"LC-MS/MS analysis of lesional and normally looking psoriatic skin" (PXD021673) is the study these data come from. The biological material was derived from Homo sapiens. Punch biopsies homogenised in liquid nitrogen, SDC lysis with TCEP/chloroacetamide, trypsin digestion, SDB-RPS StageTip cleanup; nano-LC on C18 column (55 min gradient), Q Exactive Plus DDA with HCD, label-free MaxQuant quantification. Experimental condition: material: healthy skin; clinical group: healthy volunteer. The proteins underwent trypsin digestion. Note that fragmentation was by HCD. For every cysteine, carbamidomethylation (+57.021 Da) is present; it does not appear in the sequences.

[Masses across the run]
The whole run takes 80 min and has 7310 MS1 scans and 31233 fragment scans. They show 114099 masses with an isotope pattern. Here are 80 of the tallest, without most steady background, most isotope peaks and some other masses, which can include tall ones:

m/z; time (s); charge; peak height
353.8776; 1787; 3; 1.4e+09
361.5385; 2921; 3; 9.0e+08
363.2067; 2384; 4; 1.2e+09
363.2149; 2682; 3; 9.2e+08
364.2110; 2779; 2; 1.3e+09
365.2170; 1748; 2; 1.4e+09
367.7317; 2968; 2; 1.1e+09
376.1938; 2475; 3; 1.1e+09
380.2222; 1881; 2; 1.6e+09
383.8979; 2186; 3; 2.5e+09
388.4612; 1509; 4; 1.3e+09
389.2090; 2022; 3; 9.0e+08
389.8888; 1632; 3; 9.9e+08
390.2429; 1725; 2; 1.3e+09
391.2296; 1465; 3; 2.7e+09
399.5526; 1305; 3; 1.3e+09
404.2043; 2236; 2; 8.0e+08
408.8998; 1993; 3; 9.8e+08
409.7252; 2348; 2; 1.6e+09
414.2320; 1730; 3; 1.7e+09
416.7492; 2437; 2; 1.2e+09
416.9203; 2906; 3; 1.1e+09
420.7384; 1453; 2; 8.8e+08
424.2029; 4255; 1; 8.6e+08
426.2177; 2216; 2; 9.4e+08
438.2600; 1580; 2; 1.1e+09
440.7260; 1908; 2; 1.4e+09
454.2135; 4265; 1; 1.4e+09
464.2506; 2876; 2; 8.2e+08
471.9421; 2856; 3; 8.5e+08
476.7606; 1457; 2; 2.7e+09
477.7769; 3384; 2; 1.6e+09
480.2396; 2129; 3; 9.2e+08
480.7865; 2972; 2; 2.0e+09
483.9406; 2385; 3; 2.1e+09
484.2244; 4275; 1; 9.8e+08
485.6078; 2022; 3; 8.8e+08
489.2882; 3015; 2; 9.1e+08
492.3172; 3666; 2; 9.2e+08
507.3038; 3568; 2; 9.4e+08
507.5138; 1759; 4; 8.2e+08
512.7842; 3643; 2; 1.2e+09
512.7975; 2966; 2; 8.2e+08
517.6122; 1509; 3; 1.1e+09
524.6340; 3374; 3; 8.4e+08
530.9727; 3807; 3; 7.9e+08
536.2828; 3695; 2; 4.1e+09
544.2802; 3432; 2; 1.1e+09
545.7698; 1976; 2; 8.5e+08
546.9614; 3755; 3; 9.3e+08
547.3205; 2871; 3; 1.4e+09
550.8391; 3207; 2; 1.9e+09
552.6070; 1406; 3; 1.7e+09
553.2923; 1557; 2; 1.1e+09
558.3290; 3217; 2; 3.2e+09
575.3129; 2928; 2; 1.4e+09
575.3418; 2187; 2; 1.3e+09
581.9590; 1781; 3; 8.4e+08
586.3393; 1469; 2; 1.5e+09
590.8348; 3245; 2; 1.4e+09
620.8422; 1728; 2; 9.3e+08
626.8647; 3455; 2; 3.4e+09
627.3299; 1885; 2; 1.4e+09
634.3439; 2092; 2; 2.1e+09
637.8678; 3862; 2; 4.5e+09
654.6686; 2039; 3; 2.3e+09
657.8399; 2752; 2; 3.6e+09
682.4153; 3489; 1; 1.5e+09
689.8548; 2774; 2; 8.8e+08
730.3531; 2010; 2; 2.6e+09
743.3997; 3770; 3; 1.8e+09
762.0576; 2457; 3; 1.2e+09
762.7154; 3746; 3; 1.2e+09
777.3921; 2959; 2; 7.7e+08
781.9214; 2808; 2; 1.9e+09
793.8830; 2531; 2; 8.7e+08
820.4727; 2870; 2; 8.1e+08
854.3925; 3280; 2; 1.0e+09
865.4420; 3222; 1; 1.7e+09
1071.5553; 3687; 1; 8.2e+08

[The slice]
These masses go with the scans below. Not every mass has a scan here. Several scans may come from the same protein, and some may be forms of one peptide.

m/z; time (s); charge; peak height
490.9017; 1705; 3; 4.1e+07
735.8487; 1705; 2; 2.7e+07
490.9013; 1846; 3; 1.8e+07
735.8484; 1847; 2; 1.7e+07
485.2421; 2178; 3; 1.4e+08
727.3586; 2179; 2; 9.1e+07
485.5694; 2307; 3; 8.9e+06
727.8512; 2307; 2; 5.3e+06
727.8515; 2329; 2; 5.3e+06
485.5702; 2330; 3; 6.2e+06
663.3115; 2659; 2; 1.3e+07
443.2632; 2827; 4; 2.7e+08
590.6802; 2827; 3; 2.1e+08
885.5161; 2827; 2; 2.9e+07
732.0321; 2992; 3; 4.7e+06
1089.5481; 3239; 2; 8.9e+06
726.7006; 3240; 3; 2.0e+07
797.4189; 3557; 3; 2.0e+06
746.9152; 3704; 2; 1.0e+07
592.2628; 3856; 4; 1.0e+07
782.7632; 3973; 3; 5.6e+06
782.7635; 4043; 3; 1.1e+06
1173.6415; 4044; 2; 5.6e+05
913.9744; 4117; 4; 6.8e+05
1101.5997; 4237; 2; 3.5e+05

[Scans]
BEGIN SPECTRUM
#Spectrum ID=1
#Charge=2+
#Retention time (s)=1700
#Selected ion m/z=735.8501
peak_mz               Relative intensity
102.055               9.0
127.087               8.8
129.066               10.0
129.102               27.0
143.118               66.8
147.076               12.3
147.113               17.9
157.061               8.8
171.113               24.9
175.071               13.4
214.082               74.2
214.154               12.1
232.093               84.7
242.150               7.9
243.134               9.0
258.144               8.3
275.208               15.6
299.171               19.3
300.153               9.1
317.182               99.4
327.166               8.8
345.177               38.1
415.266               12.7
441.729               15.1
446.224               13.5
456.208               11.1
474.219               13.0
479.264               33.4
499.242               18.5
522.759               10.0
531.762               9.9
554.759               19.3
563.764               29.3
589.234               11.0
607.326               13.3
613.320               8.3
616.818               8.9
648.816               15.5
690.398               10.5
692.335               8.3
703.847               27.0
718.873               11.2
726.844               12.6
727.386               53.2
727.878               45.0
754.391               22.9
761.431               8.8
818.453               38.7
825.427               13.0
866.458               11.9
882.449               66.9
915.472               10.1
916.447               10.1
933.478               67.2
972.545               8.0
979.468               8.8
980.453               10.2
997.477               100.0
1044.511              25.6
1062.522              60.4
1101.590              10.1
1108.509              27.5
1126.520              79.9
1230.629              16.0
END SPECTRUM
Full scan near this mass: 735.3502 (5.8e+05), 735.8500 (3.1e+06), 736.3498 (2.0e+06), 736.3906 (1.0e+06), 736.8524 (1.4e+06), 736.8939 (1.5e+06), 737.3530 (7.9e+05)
Candidate: SSGIEN(+0.98)GAFQGM(+15.99)KK, 99%
Protein: Decorin (DCN, P07585)
Explained peaks:
- 147.113: y1
- 275.208: y2
- 479.264: y4
- 607.326: y5
- 754.391: y6
- 825.427: y7
- 882.449: y8
- 441.729: y8^2
- 997.477: y9
- 499.242: y9^2
- 1126.520: y10
- 563.764: y10^2
- 648.816: y12^2
- 692.335: y13^2
- 175.071: b2
- 232.093: b3
- 345.177: b4
- 474.219: b5
- 129.102: y1-18
- 415.266: y4-64
- 761.431: y7-64
- 818.453: y8-64
- 933.478: y9-64
- 980.453: y9-17
- 1062.522: y10-64
- 1108.509: y10-18
- 531.762: y10-64^2
- 554.759: y10-18^2
- 616.818: y12-64^2
- 157.061: b2-18
- 214.082: b3-18
- 327.166: b4-18
- 456.208: b5-18
- 147.076: a2
- 317.182: a4
- 446.224: a5
- 703.847: p-64^2
- 726.844: p-18^2
- 129.066: int GA
- 143.118: int GI-28
- 171.113: int GI
- 243.134: int IE
- 258.144: int SGI
- 300.153: int GIE
- 102.055: imm E

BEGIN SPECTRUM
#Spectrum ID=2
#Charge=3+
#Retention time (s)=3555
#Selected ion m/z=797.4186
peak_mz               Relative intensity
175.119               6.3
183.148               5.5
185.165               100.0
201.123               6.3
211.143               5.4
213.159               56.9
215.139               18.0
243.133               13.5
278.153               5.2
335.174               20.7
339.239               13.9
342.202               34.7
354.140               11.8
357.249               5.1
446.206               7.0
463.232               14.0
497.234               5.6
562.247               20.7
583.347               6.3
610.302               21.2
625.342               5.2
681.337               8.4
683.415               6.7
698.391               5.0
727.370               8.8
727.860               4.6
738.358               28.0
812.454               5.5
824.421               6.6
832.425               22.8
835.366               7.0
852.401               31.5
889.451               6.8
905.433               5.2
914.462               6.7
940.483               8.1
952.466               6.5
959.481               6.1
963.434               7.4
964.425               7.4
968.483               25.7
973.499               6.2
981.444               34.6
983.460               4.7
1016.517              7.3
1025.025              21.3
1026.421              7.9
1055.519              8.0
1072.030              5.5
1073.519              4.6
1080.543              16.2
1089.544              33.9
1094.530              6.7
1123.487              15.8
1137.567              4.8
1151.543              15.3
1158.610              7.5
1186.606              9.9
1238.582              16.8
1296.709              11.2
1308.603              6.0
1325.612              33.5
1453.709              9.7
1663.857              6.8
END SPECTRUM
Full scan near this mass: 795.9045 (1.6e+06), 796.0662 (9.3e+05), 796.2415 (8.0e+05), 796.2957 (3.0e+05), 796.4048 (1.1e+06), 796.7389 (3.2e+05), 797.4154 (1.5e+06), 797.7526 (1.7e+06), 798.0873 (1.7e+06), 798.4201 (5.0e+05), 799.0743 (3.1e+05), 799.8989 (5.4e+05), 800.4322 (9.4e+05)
Candidate: VIELGTNPLKSSGIENGAFQGMK, 99%
Protein: Decorin (DCN, P07585)
Explained peaks:
- 278.153: y2
- 335.174: y3
- 463.232: y4
- 610.302: y5
- 681.337: y6
- 738.358: y7
- 852.401: y8
- 981.444: y9
- 1094.530: y10
- 1151.543: y11
- 1238.582: y12
- 1325.612: y13
- 1453.709: y14
- 1663.857: y16
- 832.425: y16^2
- 889.451: y17^2
- 968.483: y19^2
- 1025.025: y20^2
- 1089.544: y21^2
- 213.159: b2
- 342.202: b3
- 1296.709: b13
- 446.206: y4-17
- 963.434: y9-18
- 964.425: y9-17
- 959.481: y19-18^2
- 1016.517: y20-17^2
- 1080.543: y21-18^2
- 1137.567: y22-17^2
- 185.165: a2
- 183.148: int PL-28
- 211.143: int PL
- 215.139: int IE-28
- 243.133: int IE
- 339.239: int PLK

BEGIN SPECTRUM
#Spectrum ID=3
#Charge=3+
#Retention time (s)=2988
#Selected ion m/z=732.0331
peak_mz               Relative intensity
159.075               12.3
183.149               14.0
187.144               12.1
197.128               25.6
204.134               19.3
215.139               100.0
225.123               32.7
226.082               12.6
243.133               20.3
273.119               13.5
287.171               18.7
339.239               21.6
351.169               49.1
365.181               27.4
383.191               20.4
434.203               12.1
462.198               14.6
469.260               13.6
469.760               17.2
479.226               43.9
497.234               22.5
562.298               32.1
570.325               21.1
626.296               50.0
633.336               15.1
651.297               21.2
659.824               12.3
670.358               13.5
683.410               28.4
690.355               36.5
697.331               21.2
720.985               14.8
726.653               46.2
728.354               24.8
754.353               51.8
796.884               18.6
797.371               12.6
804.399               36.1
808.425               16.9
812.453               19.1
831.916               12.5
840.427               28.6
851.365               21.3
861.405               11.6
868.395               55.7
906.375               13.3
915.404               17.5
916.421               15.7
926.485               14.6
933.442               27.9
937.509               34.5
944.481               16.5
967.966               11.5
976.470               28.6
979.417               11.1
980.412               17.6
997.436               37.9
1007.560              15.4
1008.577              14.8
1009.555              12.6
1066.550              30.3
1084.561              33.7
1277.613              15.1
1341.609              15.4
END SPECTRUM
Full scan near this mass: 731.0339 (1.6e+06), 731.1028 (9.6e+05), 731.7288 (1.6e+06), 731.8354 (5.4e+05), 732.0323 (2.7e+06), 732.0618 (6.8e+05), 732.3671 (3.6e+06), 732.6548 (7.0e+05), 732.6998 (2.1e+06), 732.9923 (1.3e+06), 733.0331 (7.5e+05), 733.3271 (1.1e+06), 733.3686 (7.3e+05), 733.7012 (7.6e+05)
Candidate: ELGTNPLKSSGIENGAFQGM(+15.99)K, 99%
Protein: Decorin (DCN, P07585)
Explained peaks:
- 351.169: y3
- 479.226: y4
- 626.296: y5
- 697.331: y6
- 754.353: y7
- 868.395: y8
- 997.436: y9
- 1341.609: y13
- 840.427: y16^2
- 976.470: y19^2
- 243.133: b2
- 1084.561: b11
- 287.171: y3-64
- 462.198: y4-17
- 562.298: y5-64
- 633.336: y6-64
- 690.355: y7-64
- 804.399: y8-64
- 851.365: y8-17
- 933.442: y9-64
- 980.412: y9-17
- 1277.613: y13-64
- 808.425: y16-64^2
- 831.916: y16-17^2
- 944.481: y19-64^2
- 967.966: y19-17^2
- 225.123: b2-18
- 383.191: b4-18
- 497.234: b5-18
- 1066.550: b11-18
- 215.139: a2
- 159.075: int GT
- 273.119: int GTN
- 339.239: int PLK
- 570.325: int PLKSSG

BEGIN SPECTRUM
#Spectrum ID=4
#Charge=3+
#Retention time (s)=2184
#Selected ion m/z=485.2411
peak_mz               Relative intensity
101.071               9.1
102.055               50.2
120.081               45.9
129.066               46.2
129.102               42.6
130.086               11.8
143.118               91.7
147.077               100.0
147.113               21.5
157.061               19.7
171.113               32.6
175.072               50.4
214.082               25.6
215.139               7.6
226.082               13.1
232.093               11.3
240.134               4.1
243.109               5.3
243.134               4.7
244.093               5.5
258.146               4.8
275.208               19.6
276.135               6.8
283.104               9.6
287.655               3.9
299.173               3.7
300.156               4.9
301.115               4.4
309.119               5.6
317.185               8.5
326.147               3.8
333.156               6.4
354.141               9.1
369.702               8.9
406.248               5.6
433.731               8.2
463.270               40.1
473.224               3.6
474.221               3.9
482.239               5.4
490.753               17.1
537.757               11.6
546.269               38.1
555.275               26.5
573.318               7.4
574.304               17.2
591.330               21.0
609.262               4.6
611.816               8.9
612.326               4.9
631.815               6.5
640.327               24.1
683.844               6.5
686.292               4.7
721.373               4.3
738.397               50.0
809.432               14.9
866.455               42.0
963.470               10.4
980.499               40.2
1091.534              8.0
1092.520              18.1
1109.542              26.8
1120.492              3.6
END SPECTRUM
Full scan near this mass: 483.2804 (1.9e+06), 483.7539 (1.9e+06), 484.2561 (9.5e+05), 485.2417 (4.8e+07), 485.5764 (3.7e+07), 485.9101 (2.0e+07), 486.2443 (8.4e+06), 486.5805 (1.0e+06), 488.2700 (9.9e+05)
Against scan 1, this peptide measures about 16.98 Da lighter. Recurring here: that scan's b2, b3, b5, y1 and y2. Moved by the same mass, divided by the ion's charge: that scan's y9 to 980.499, y9^2 to 490.753, y10 to 1109.542, y10^2 to 555.275, y12^2 to 640.327.
Candidate: SSGIENGAFQGMKK, 99%
Protein: Decorin (DCN, P07585)
Explained peaks:
- 147.113: y1
- 275.208: y2
- 406.248: y3
- 463.270: y4
- 591.330: y5
- 738.397: y6
- 369.702: y6^2
- 809.432: y7
- 866.455: y8
- 433.731: y8^2
- 980.499: y9
- 490.753: y9^2
- 1109.542: y10
- 555.275: y10^2
- 611.816: y11^2
- 640.327: y12^2
- 683.844: y13^2
- 175.072: b2
- 232.093: b3
- 474.221: b5
- 129.102: y1-18
- 130.086: y1-17
- 574.304: y5-17
- 287.655: y5-17^2
- 721.373: y6-17
- 963.470: y9-17
- 482.239: y9-17^2
- 1091.534: y10-18
- 1092.520: y10-17
- 546.269: y10-18^2
- 631.815: y12-17^2
- 157.061: b2-18
- 214.082: b3-18
- 147.077: a2
- 129.066: int GA
- 143.118: int GI-28
- 171.113: int GI
- 215.139: int IE-28
- 226.082: int EN-18
- 240.134: int SGI-18
- 243.109: int NGA
- 243.134: int IE
- 244.093: int EN
- 258.146: int SGI
- 276.135: int FQ
- 283.104: int ENG-18
- 300.156: int GIE
- 301.115: int ENG
- 333.156: int FQG
- 101.071: imm Q
- 102.055: imm E
- 120.081: imm F

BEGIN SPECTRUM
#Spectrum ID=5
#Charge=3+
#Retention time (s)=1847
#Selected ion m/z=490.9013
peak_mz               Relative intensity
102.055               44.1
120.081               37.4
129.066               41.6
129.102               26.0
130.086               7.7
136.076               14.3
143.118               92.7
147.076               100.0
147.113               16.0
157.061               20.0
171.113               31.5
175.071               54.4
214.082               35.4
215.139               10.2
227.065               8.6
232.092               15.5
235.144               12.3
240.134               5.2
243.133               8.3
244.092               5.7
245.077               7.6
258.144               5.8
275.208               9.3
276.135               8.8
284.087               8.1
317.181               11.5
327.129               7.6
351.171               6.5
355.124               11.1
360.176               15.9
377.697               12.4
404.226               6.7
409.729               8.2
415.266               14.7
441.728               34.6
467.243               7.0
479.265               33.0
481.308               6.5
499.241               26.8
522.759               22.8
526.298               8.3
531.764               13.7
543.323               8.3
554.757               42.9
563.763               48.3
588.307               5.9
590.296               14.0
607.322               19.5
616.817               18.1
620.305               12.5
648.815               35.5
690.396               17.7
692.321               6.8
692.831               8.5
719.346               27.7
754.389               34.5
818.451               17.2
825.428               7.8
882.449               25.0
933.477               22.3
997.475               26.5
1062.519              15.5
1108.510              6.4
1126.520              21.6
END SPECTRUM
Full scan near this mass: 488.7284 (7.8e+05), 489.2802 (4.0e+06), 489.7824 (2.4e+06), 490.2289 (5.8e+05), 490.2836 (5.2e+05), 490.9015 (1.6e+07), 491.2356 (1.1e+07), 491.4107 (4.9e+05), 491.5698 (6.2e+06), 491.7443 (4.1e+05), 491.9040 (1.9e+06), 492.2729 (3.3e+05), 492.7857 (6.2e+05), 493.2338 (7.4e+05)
The same neutral mass as scan 1, at another charge, but 2 min later. Shared peaks include scan 1's y7, y8, y8^2, y9, y9^2, y10, y10^2 and y12^2.
Candidate: SSGIEN(+0.98)GAFQGM(+15.99)KK, 99%
Protein: Decorin (DCN, P07585)
Explained peaks:
- 147.113: y1
- 275.208: y2
- 479.265: y4
- 240.134: y4^2
- 607.322: y5
- 754.389: y6
- 377.697: y6^2
- 825.428: y7
- 882.449: y8
- 441.728: y8^2
- 997.475: y9
- 499.241: y9^2
- 1126.520: y10
- 563.763: y10^2
- 620.305: y11^2
- 648.815: y12^2
- 175.071: b2
- 232.092: b3
- 129.102: y1-18
- 130.086: y1-17
- 415.266: y4-64
- 543.323: y5-64
- 590.296: y5-17
- 690.396: y6-64
- 818.451: y8-64
- 409.729: y8-64^2
- 933.477: y9-64
- 467.243: y9-64^2
- 1062.519: y10-64
- 1108.510: y10-18
- 531.764: y10-64^2
- 554.757: y10-18^2
- 588.307: y11-64^2
- 616.817: y12-64^2
- 157.061: b2-18
- 214.082: b3-18
- 147.076: a2
- 129.066: int GA
- 143.118: int GI-28
- 171.113: int GI
- 215.139: int IE-28
- 227.065: int EN(+0.98)-18
- 243.133: int IE
- 244.092: int N(+0.98)GA
- 245.077: int EN(+0.98)
- 258.144: int SGI
- 276.135: int FQ
- 102.055: imm E
- 120.081: imm F

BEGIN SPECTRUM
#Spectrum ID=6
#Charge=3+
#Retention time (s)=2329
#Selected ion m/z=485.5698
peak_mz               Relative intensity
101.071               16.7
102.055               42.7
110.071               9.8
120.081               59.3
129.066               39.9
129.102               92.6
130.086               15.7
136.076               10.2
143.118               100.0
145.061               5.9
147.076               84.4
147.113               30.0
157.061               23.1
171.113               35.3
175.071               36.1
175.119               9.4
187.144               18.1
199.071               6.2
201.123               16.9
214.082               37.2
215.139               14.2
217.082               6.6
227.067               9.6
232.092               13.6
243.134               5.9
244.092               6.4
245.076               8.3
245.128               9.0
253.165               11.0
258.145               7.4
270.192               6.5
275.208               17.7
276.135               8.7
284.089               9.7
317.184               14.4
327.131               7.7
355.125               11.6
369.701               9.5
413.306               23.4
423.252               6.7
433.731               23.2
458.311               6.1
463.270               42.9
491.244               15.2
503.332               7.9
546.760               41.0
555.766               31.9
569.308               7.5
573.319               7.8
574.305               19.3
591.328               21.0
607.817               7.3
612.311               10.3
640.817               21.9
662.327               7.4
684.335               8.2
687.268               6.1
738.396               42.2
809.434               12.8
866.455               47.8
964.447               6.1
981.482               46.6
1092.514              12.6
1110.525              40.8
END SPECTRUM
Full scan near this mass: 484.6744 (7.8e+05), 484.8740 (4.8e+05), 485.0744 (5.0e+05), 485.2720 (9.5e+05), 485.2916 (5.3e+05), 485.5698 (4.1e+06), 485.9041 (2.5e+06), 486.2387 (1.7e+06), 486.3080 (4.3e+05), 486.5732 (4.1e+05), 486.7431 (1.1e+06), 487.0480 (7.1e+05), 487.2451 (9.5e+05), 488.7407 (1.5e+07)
Relative to scan 4, this peptide measures about 0.99 Da heavier. Shared peaks include that scan's y2, y4, y5, y6, y6^2, y7, y8 and y8^2. Shifted by that mass, divided by the ion's charge: scan 4's y9 to 981.482, y9^2 to 491.244, y10 to 1110.525, y10^2 to 555.766, y11^2 to 612.311.
Candidate: SSGIEN(+0.98)GAFQGMKK, 99%
Protein: Decorin (DCN, P07585)
Explained peaks:
- 147.113: y1
- 275.208: y2
- 463.270: y4
- 591.328: y5
- 738.396: y6
- 369.701: y6^2
- 809.434: y7
- 866.455: y8
- 433.731: y8^2
- 981.482: y9
- 491.244: y9^2
- 1110.525: y10
- 555.766: y10^2
- 612.311: y11^2
- 640.817: y12^2
- 684.335: y13^2
- 175.071: b2
- 232.092: b3
- 129.102: y1-18
- 130.086: y1-17
- 574.305: y5-17
- 964.447: y9-17
- 1092.514: y10-18
- 546.760: y10-18^2
- 157.061: b2-18
- 214.082: b3-18
- 147.076: a2
- 129.066: int GA
- 143.118: int GI-28
- 145.061: int SG
- 171.113: int GI
- 215.139: int IE-28
- 217.082: int EN(+0.98)-28
- 227.067: int EN(+0.98)-18
- 243.134: int IE
- 244.092: int N(+0.98)GA
- 245.076: int EN(+0.98)
- 258.145: int SGI
- 276.135: int FQ
- 101.071: imm Q
- 102.055: imm E
- 120.081: imm F

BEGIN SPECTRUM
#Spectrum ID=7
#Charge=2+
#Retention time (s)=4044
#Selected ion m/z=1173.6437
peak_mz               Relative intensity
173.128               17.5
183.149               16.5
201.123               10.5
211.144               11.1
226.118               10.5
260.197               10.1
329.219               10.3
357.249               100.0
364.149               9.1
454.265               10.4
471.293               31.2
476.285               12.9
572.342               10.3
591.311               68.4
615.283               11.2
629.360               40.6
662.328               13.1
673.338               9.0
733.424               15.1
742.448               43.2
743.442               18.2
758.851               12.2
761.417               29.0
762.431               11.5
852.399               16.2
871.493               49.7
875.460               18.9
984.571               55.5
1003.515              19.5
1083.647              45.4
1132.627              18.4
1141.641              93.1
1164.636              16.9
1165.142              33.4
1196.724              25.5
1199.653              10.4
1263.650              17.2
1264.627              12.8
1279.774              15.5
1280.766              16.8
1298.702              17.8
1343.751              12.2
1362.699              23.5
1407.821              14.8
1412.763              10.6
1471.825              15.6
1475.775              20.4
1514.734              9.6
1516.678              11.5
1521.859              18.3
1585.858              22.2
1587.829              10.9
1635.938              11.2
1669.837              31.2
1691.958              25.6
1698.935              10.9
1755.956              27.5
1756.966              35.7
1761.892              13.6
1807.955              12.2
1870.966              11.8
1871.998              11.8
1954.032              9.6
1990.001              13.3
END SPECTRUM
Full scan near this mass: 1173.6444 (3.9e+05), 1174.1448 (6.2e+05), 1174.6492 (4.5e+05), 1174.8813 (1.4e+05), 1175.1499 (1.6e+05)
Candidate: KVTFN(+0.98)GLNQM(+15.99)IVIELGTNPLK, 99%
Protein: Decorin (DCN, P07585)
Explained peaks:
- 260.197: y2
- 357.249: y3
- 471.293: y4
- 572.342: y5
- 629.360: y6
- 742.448: y7
- 871.493: y8
- 984.571: y9
- 1083.647: y10
- 1196.724: y11
- 1343.751: y12
- 1471.825: y13
- 1585.858: y14
- 1698.935: y15
- 1755.956: y16
- 1870.966: y17
- 329.219: b3
- 476.285: b4
- 591.311: b5
- 761.417: b7
- 875.460: b8
- 1003.515: b9
- 1263.650: b11
- 1362.699: b12
- 1475.775: b13
- 1990.001: b18
- 454.265: y4-17
- 1407.821: y13-64
- 1521.859: y14-64
- 1691.958: y16-64
- 211.144: b2-17
- 1298.702: b12-64
- 673.338: b12-17^2
- 1587.829: b14-17
- 733.424: a7
- 1141.641: p-64^2
- 1164.636: p-18^2
- 1165.142: p-17^2
- 173.128: int VT-28
- 201.123: int VT
- 364.149: int TFN(+0.98)
- 1756.966: y16 isotope

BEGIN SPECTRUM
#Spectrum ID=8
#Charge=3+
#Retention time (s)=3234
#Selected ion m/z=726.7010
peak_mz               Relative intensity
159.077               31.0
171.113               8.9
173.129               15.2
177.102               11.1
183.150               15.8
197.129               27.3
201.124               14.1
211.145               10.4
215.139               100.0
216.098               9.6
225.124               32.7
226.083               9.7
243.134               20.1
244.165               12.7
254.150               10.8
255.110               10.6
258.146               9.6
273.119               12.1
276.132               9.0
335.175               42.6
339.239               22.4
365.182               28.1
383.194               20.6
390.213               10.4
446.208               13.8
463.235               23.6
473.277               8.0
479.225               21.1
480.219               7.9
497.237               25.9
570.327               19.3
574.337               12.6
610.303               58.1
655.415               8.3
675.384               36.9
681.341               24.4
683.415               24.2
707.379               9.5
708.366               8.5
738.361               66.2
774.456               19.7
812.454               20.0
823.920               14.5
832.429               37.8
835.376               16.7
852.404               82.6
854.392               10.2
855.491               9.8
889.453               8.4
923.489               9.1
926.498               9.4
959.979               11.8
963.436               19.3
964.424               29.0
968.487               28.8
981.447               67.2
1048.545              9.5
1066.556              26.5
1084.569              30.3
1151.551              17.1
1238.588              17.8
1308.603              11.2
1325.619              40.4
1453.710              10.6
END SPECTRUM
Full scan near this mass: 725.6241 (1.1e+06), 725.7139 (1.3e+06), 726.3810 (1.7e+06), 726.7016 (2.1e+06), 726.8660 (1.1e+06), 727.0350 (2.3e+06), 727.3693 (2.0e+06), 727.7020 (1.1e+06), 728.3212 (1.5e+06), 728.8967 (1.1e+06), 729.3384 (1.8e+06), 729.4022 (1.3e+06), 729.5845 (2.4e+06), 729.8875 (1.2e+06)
Compared with scan 3, the neutral mass is about 16.00 Da lighter. Recurring here: that scan's b2 and b11. Moved by the same mass: that scan's y3 to 335.175, y4 to 463.235, y5 to 610.303, y6 to 681.341, y7 to 738.361.
Candidate: ELGTNPLKSSGIENGAFQGMK, 99%
Protein: Decorin (DCN, P07585)
Explained peaks:
- 335.175: y3
- 463.235: y4
- 610.303: y5
- 681.341: y6
- 738.361: y7
- 852.404: y8
- 981.447: y9
- 1151.551: y11
- 1238.588: y12
- 1325.619: y13
- 1453.710: y14
- 832.429: y16^2
- 889.453: y17^2
- 968.487: y19^2
- 243.134: b2
- 1084.569: b11
- 446.208: y4-17
- 835.376: y8-17
- 963.436: y9-18
- 964.424: y9-17
- 1308.603: y13-17
- 823.920: y16-17^2
- 959.979: y19-17^2
- 225.124: b2-18
- 383.194: b4-18
- 497.237: b5-18
- 707.379: b7-18
- 923.489: b9-17
- 1066.556: b11-18
- 215.139: a2
- 159.077: int GT
- 171.113: int LG
- 183.150: int PL-28
- 211.145: int PL
- 216.098: int TN
- 255.110: int GTN-18
- 258.146: int SGI
- 273.119: int GTN
- 276.132: int FQ
- 339.239: int PLK
- 570.327: int PLKSSG

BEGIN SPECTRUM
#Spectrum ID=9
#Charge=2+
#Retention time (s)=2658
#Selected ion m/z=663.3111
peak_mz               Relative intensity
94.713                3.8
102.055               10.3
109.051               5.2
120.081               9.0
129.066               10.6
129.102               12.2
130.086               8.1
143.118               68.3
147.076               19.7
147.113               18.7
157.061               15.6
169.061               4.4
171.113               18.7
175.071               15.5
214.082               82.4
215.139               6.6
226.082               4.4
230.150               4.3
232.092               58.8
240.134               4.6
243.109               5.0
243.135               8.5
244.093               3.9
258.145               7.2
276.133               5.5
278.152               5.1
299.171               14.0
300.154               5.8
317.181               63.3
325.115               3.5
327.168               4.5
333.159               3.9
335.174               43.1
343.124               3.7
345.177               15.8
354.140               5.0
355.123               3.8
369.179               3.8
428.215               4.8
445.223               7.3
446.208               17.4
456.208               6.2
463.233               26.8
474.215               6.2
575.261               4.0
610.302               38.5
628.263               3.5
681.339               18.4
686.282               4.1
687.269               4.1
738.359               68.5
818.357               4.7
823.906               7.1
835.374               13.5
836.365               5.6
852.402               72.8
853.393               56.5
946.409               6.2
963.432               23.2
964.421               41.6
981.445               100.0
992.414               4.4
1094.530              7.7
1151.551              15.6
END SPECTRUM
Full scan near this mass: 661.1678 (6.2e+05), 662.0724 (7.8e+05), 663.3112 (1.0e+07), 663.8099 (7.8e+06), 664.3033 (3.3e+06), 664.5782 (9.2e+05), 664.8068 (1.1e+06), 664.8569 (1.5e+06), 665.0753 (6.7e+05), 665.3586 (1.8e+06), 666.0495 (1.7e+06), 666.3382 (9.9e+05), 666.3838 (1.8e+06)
Compared with scan 4, the neutral mass is about 128.09 Da lighter. The peaks in common include that scan's b2, b3, b5 and y1. Moved by the same mass: that scan's y3 to 278.152 (y2 here), y4 to 335.174 (y3 here), y5 to 463.233 (y4 here), y6 to 610.302 (y5 here), y7 to 681.339 (y6 here).
Candidate: SSGIENGAFQGMK, 99%
Protein: Decorin (DCN, P07585)
Explained peaks:
- 147.113: y1
- 278.152: y2
- 335.174: y3
- 463.233: y4
- 610.302: y5
- 681.339: y6
- 738.359: y7
- 852.402: y8
- 981.445: y9
- 1094.530: y10
- 1151.551: y11
- 175.071: b2
- 232.092: b3
- 345.177: b4
- 474.215: b5
- 129.102: y1-18
- 130.086: y1-17
- 445.223: y4-18
- 446.208: y4-17
- 835.374: y8-17
- 963.432: y9-18
- 964.421: y9-17
- 157.061: b2-18
- 214.082: b3-18
- 327.168: b4-18
- 456.208: b5-18
- 147.076: a2
- 317.181: a4
- 129.066: int GA
- 143.118: int GI-28
- 171.113: int GI
- 215.139: int IE-28
- 226.082: int EN-18
- 240.134: int SGI-18
- 243.109: int NGA
- 243.135: int IE
- 244.093: int EN
- 258.145: int SGI
- 276.133: int FQ
- 300.154: int GIE
- 102.055: imm E
- 120.081: imm F

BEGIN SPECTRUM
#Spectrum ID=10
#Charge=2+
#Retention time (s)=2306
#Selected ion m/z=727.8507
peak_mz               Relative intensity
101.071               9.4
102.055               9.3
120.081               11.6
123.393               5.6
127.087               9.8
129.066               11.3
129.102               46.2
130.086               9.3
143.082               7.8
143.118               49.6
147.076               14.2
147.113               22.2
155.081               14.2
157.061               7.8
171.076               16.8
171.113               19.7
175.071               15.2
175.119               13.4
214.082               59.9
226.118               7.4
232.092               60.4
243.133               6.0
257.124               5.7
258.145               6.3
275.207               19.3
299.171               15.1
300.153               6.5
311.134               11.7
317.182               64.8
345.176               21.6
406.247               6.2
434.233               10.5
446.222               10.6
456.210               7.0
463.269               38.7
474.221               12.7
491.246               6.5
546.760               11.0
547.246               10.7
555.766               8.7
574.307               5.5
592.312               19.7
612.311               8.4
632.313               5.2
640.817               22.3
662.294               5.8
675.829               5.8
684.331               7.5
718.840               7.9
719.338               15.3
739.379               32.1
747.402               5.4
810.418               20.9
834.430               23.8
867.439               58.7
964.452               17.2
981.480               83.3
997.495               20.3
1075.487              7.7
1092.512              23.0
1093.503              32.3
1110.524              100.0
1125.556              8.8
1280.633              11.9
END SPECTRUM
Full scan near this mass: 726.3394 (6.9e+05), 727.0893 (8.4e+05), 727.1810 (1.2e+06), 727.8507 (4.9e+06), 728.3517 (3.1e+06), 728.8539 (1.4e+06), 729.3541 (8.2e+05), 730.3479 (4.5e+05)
Same neutral mass as scan 6, at another charge and at about the same time. A modification may sit on another residue here, which would move the fragments between the two sites. Shared peaks include scan 6's y4, y9, y9^2, y10, y10^2, y11^2, y12^2 and y13^2.
Candidate: SSGIENGAFQ(+0.98)GMKK, 99%
Protein: Decorin (DCN, P07585)
Explained peaks:
- 147.113: y1
- 275.207: y2
- 406.247: y3
- 463.269: y4
- 592.312: y5
- 739.379: y6
- 810.418: y7
- 867.439: y8
- 981.480: y9
- 491.246: y9^2
- 1110.524: y10
- 555.766: y10^2
- 612.311: y11^2
- 1280.633: y12
- 640.817: y12^2
- 684.331: y13^2
- 175.071: b2
- 232.092: b3
- 345.176: b4
- 474.221: b5
- 129.102: y1-18
- 130.086: y1-17
- 964.452: y9-17
- 1092.512: y10-18
- 1093.503: y10-17
- 546.760: y10-18^2
- 157.061: b2-18
- 214.082: b3-18
- 456.210: b5-18
- 147.076: a2
- 317.182: a4
- 446.222: a5
- 718.840: p-18^2
- 719.338: p-17^2
- 101.071: int GA-28
- 129.066: int GA
- 143.118: int GI-28
- 171.113: int GI
- 243.133: int IE
- 258.145: int SGI
- 300.153: int GIE
- 102.055: imm E
- 120.081: imm F

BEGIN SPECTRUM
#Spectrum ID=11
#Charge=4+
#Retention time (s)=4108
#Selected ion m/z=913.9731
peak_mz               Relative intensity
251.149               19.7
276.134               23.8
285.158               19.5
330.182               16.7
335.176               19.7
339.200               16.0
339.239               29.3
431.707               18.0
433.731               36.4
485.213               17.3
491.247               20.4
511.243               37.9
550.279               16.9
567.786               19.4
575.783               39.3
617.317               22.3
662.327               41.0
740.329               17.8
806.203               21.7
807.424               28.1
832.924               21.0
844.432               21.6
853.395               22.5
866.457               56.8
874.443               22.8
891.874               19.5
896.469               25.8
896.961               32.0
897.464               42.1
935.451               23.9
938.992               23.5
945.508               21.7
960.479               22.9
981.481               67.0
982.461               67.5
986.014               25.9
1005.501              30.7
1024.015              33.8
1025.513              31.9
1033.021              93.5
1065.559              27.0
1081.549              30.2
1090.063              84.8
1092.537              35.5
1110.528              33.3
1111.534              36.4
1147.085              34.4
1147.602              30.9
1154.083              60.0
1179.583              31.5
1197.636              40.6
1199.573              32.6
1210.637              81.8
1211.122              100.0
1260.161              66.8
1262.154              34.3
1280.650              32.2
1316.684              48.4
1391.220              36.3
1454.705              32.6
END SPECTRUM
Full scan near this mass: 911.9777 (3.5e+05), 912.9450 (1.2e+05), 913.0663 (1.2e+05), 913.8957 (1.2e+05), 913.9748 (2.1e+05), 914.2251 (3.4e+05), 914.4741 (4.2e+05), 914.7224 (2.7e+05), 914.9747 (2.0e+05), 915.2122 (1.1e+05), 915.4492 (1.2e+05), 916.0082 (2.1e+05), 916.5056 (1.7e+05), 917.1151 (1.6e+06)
Relative to scan 6, the neutral mass is about 2198.18 Da heavier. Shared peaks include that scan's y8, y8^2, y9, y9^2 and y10.
Candidate: VTFNGLNQM(+15.99)IVIELGTNPLKSSGIEN(+0.98)GAFQGMKK, 90%
Protein: Decorin (DCN, P07585)
Explained peaks:
- 866.457: y8
- 433.731: y8^2
- 981.481: y9
- 491.247: y9^2
- 1110.528: y10
- 1280.650: y12
- 1454.705: y14
- 896.961: y17^2
- 1033.021: y20^2
- 1154.083: y22^2
- 1210.637: y23^2
- 807.424: y23^3
- 1260.161: y24^2
- 1316.684: y25^2
- 874.443: b8
- 1024.015: y20-18^2
- 330.182: b3-18
- 276.134: int GAF
- 285.158: int NGL
- 339.239: int PLK
- 897.464: y17^2 isotope
- 1111.534: y10 isotope

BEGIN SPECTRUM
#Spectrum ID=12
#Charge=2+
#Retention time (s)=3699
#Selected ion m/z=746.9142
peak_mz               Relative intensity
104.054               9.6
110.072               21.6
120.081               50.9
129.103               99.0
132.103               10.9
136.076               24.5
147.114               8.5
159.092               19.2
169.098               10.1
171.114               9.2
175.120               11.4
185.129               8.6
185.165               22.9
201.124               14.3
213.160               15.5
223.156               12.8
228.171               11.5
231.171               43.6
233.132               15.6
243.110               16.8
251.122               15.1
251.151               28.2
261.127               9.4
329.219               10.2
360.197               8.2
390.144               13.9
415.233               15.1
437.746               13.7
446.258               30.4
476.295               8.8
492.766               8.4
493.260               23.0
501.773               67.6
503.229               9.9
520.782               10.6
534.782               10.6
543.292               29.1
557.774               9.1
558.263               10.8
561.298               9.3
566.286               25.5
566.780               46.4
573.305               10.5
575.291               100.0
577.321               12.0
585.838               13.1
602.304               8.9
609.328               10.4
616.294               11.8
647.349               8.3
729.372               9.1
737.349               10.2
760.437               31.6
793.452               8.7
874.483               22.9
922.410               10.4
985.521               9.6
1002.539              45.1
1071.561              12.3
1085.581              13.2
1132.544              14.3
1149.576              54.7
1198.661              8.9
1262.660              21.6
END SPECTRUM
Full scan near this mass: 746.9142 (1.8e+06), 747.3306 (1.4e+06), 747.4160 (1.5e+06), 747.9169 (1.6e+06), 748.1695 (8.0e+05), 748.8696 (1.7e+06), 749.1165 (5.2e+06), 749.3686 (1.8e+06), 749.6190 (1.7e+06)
Candidate: KVTFNGLNQM(+15.99)IVI, 99%
Protein: Decorin (DCN, P07585)
Explained peaks:
- 132.103: y1
- 231.171: y2
- 228.171: b2
- 329.219: b3
- 647.349: b6
- 760.437: b7
- 874.483: b8
- 437.746: b8^2
- 1002.539: b9
- 501.773: b9^2
- 1149.576: b10
- 575.291: b10^2
- 1262.660: b11
- 213.160: y2-18
- 573.305: b5-17
- 985.521: b9-17
- 492.766: b9-18^2
- 493.260: b9-17^2
- 1085.581: b10-64
- 1132.544: b10-17
- 566.286: b10-18^2
- 566.780: b10-17^2
- 1198.661: b11-64
- 171.114: int GL
- 201.124: int VT
- 233.132: int M(+15.99)I-28
- 243.110: int NQ
- 261.127: int M(+15.99)I
- 360.197: int M(+15.99)IV
- 390.144: int NQM(+15.99)
- 503.229: int LNQM(+15.99)
- 104.054: imm M
- 120.081: imm F

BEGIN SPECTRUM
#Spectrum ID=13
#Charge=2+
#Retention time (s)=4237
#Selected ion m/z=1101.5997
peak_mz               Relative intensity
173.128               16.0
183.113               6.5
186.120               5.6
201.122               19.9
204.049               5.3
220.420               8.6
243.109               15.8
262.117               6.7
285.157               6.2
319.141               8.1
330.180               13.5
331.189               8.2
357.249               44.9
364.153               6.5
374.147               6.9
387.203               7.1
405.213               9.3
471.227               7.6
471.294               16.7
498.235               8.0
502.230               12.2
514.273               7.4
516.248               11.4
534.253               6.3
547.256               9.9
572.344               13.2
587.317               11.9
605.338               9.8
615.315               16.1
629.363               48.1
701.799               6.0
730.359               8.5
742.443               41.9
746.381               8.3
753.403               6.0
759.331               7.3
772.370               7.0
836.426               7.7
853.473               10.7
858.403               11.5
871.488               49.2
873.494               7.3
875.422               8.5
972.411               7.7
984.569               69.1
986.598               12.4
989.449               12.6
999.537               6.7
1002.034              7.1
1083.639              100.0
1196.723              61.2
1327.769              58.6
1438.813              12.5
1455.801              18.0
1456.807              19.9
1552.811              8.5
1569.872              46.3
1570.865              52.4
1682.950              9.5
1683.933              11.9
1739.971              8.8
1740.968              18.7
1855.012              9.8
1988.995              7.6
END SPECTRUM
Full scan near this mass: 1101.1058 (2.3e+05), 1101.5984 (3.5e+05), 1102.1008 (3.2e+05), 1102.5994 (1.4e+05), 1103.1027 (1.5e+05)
Compared with scan 7, this peptide measures about 144.09 Da lighter. Recurring here: scan 7's y4, y5, y6, y7, y8, y9, y10 and y11.
Candidate: VTFN(+0.98)GLNQMIVIELGTNPLK, 55%; alternatively VTFNGLNQ(+0.98)MIVIELGTNPLK, 35%
The site of the modification is ambiguous.
Protein: Decorin (DCN, P07585)
Explained peaks under the best match:
- 357.249: y3
- 471.294: y4
- 572.344: y5
- 629.363: y6
- 742.443: y7
- 871.488: y8
- 984.569: y9
- 1083.639: y10
- 1196.723: y11
- 1327.769: y12
- 1455.801: y13
- 1569.872: y14
- 1682.950: y15
- 1739.971: y16
- 1855.012: y17
- 201.122: b2
- 875.422: b8
- 853.473: y8-18
- 1438.813: y13-17
- 1552.811: y14-17
- 183.113: b2-18
- 330.180: b3-18
- 502.230: b5-18
- 615.315: b6-18
- 858.403: b8-17
- 989.449: b9-17
- 173.128: a2
- 243.109: int NQ
- 285.157: int GLN
- 364.153: int TFN(+0.98)
- 374.147: int NQM
- 1456.807: y13 isotope
- 1570.865: y14 isotope

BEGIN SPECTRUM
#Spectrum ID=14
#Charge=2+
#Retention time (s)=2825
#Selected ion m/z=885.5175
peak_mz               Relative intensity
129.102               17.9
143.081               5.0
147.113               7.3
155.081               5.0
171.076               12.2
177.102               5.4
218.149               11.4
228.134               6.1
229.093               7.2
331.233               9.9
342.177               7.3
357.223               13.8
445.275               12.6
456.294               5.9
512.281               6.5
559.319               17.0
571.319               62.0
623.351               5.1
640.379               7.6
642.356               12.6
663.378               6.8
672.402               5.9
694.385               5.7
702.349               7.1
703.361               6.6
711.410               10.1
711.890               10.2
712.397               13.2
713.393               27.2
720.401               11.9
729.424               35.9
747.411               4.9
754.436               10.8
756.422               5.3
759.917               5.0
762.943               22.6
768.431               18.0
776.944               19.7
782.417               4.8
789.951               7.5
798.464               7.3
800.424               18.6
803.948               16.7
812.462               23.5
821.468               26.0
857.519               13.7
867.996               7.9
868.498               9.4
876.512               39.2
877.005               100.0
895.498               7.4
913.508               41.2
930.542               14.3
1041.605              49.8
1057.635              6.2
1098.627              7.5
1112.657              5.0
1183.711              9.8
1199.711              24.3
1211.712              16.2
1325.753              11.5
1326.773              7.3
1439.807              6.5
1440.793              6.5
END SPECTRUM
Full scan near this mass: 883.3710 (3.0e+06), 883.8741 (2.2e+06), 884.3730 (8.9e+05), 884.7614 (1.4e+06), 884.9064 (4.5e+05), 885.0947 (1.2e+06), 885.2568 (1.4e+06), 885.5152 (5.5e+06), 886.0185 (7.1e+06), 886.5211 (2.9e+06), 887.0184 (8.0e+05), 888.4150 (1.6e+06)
Candidate: ISRVDAASLKGLNNLAK, 99%
Protein: Decorin (DCN, P07585)
Explained peaks:
- 147.113: y1
- 218.149: y2
- 331.233: y3
- 445.275: y4
- 559.319: y5
- 672.402: y6
- 729.424: y7
- 857.519: y8
- 1057.635: y10
- 1199.711: y12
- 357.223: b3
- 456.294: b4
- 571.319: b5
- 642.356: b6
- 713.393: b7
- 800.424: b8
- 913.508: b9
- 1041.605: b10
- 1098.627: b11
- 1211.712: b12
- 1325.753: b13
- 663.378: b13^2
- 1439.807: b14
- 720.401: b14^2
- 776.944: b15^2
- 812.462: b16^2
- 129.102: y1-18
- 712.397: y7-17
- 782.417: b8-18
- 895.498: b9-18
- 711.890: b14-17^2
- 768.431: b15-17^2
- 803.948: b16-17^2
- 1183.711: a12
- 876.512: p-18^2
- 877.005: p-17^2
- 143.081: int AA
- 228.134: int LN
- 229.093: int NN
- 342.177: int LNN

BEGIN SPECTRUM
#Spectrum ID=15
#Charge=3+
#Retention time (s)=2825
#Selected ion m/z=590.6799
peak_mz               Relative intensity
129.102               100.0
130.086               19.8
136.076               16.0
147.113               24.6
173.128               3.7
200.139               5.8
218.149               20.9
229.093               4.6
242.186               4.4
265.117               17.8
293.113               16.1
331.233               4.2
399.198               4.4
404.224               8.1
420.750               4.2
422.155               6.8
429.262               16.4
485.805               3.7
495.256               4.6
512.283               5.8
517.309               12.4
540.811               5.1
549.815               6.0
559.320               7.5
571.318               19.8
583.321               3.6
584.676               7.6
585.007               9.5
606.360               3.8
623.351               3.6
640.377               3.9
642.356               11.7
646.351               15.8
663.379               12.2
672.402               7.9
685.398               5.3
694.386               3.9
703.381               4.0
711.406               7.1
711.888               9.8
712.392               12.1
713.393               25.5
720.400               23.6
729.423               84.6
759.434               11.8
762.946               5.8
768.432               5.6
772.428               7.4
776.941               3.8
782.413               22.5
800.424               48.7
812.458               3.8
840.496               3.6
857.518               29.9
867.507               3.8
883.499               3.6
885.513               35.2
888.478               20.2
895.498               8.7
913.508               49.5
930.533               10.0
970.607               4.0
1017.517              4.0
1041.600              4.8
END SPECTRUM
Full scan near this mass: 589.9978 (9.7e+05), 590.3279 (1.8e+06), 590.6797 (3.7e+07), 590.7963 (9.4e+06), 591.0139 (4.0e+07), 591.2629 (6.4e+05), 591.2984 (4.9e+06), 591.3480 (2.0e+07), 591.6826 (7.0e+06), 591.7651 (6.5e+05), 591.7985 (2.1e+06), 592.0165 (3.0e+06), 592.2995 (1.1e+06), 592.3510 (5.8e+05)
The same neutral mass as scan 14, in a different charge state and at about the same time. Shared peaks include scan 14's b16^2, y1, y2, y3, y5, y6, y7 and y8.
Candidate: ISRVDAASLKGLNNLAK, 99%
Protein: Decorin (DCN, P07585)
Explained peaks:
- 147.113: y1
- 218.149: y2
- 331.233: y3
- 559.320: y5
- 672.402: y6
- 729.423: y7
- 857.518: y8
- 429.262: y8^2
- 970.607: y9
- 485.805: y9^2
- 571.318: b5
- 642.356: b6
- 713.393: b7
- 800.424: b8
- 913.508: b9
- 1041.600: b10
- 549.815: b11^2
- 606.360: b12^2
- 663.379: b13^2
- 720.400: b14^2
- 776.941: b15^2
- 812.458: b16^2
- 129.102: y1-18
- 130.086: y1-17
- 200.139: y2-18
- 712.392: y7-17
- 840.496: y8-17
- 420.750: y8-17^2
- 782.413: b8-18
- 895.498: b9-18
- 540.811: b11-18^2
- 711.888: b14-17^2
- 768.432: b15-17^2
- 173.128: a2
- 685.398: a7
- 772.428: a8
- 584.676: p-18^3
- 585.007: p-17^3
- 885.513: p^2
- 229.093: int NN
- 242.186: int LK
- 399.198: int GLNN

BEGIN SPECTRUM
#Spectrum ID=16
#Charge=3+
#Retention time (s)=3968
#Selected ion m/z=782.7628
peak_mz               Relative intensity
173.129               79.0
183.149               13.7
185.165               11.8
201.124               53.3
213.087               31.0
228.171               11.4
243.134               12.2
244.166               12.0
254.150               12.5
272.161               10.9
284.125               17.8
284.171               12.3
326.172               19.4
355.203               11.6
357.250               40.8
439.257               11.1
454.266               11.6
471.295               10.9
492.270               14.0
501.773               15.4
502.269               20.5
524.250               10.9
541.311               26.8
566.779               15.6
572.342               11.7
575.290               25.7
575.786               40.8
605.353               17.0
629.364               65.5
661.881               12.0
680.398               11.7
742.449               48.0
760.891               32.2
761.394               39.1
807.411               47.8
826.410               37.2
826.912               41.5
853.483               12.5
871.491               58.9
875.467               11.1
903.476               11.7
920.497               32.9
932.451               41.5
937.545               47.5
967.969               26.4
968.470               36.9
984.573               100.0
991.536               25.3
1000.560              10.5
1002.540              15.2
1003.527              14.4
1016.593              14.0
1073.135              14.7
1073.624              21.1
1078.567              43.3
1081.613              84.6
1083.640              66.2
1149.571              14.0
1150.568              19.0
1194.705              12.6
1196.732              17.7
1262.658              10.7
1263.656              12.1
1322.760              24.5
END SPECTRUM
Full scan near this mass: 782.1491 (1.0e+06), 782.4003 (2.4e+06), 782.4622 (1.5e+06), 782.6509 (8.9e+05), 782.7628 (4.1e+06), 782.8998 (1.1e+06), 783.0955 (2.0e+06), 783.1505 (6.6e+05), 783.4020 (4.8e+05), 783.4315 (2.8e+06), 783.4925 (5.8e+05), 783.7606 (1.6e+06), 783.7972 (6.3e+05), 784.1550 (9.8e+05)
The same neutral mass as scan 7, in a different charge state. Shared peaks include scan 7's y4, y5, y6, y7, y8, y9, y10 and y11.
Candidate: KVTFN(+0.98)GLNQM(+15.99)IVIELGTNPLK, 80%; alternatively KVTFNGLN(+0.98)QM(+15.99)IVIELGTNPLK, 15%
The site of the modification is ambiguous.
Protein: Decorin (DCN, P07585)
Explained peaks under the best match:
- 357.250: y3
- 471.295: y4
- 572.342: y5
- 629.364: y6
- 742.449: y7
- 871.491: y8
- 984.573: y9
- 1083.640: y10
- 1196.732: y11
- 228.171: b2
- 875.467: b8
- 1003.527: b9
- 502.269: b9^2
- 1150.568: b10
- 575.786: b10^2
- 1263.656: b11
- 454.266: y4-17
- 853.483: y8-18
- 566.779: b10-18^2
- 254.150: int LGT-18
- 272.161: int LGT

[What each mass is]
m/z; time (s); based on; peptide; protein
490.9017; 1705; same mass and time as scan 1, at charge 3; SSGIEN(+0.98)GAFQGM(+15.99)KK; DCN
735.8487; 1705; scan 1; SSGIEN(+0.98)GAFQGM(+15.99)KK; DCN
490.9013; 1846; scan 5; SSGIEN(+0.98)GAFQGM(+15.99)KK; DCN
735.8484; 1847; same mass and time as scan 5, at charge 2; SSGIEN(+0.98)GAFQGM(+15.99)KK; DCN
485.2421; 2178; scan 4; SSGIENGAFQGMKK; DCN
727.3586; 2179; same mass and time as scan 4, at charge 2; SSGIENGAFQGMKK; DCN
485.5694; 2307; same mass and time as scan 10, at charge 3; SSGIENGAFQ(+0.98)GMKK; DCN
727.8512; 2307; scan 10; SSGIENGAFQ(+0.98)GMKK; DCN
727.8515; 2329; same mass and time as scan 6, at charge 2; SSGIEN(+0.98)GAFQGMKK; DCN
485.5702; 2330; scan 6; SSGIEN(+0.98)GAFQGMKK; DCN
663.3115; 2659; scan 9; SSGIENGAFQGMK; DCN
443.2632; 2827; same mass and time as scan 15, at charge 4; ISRVDAASLKGLNNLAK; DCN
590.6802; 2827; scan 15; ISRVDAASLKGLNNLAK; DCN
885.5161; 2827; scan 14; ISRVDAASLKGLNNLAK; DCN
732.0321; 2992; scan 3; ELGTNPLKSSGIENGAFQGM(+15.99)K; DCN
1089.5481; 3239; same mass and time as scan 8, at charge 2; ELGTNPLKSSGIENGAFQGMK; DCN
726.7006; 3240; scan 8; ELGTNPLKSSGIENGAFQGMK; DCN
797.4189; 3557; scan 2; VIELGTNPLKSSGIENGAFQGMK; DCN
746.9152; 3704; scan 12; KVTFNGLNQM(+15.99)IVI; DCN
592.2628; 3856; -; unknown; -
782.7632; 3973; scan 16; KVTFN(+0.98)GLNQM(+15.99)IVIELGTNPLK (site uncertain); DCN
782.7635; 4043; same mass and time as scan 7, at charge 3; KVTFN(+0.98)GLNQM(+15.99)IVIELGTNPLK; DCN
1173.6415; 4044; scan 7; KVTFN(+0.98)GLNQM(+15.99)IVIELGTNPLK; DCN
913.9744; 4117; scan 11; VTFNGLNQM(+15.99)IVIELGTNPLKSSGIEN(+0.98)GAFQGMKK; DCN
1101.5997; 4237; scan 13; VTFN(+0.98)GLNQMIVIELGTNPLK (site uncertain); DCN

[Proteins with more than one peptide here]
- Scans 1, 2, 3, 4, 5, 6, 7, 8, 9, 10, 11, 12, 13, 14, 15 and 16: 9 peptides of Decorin (DCN, P07585). These scans cover residues 167-201 and 233-249 of its 359 residues.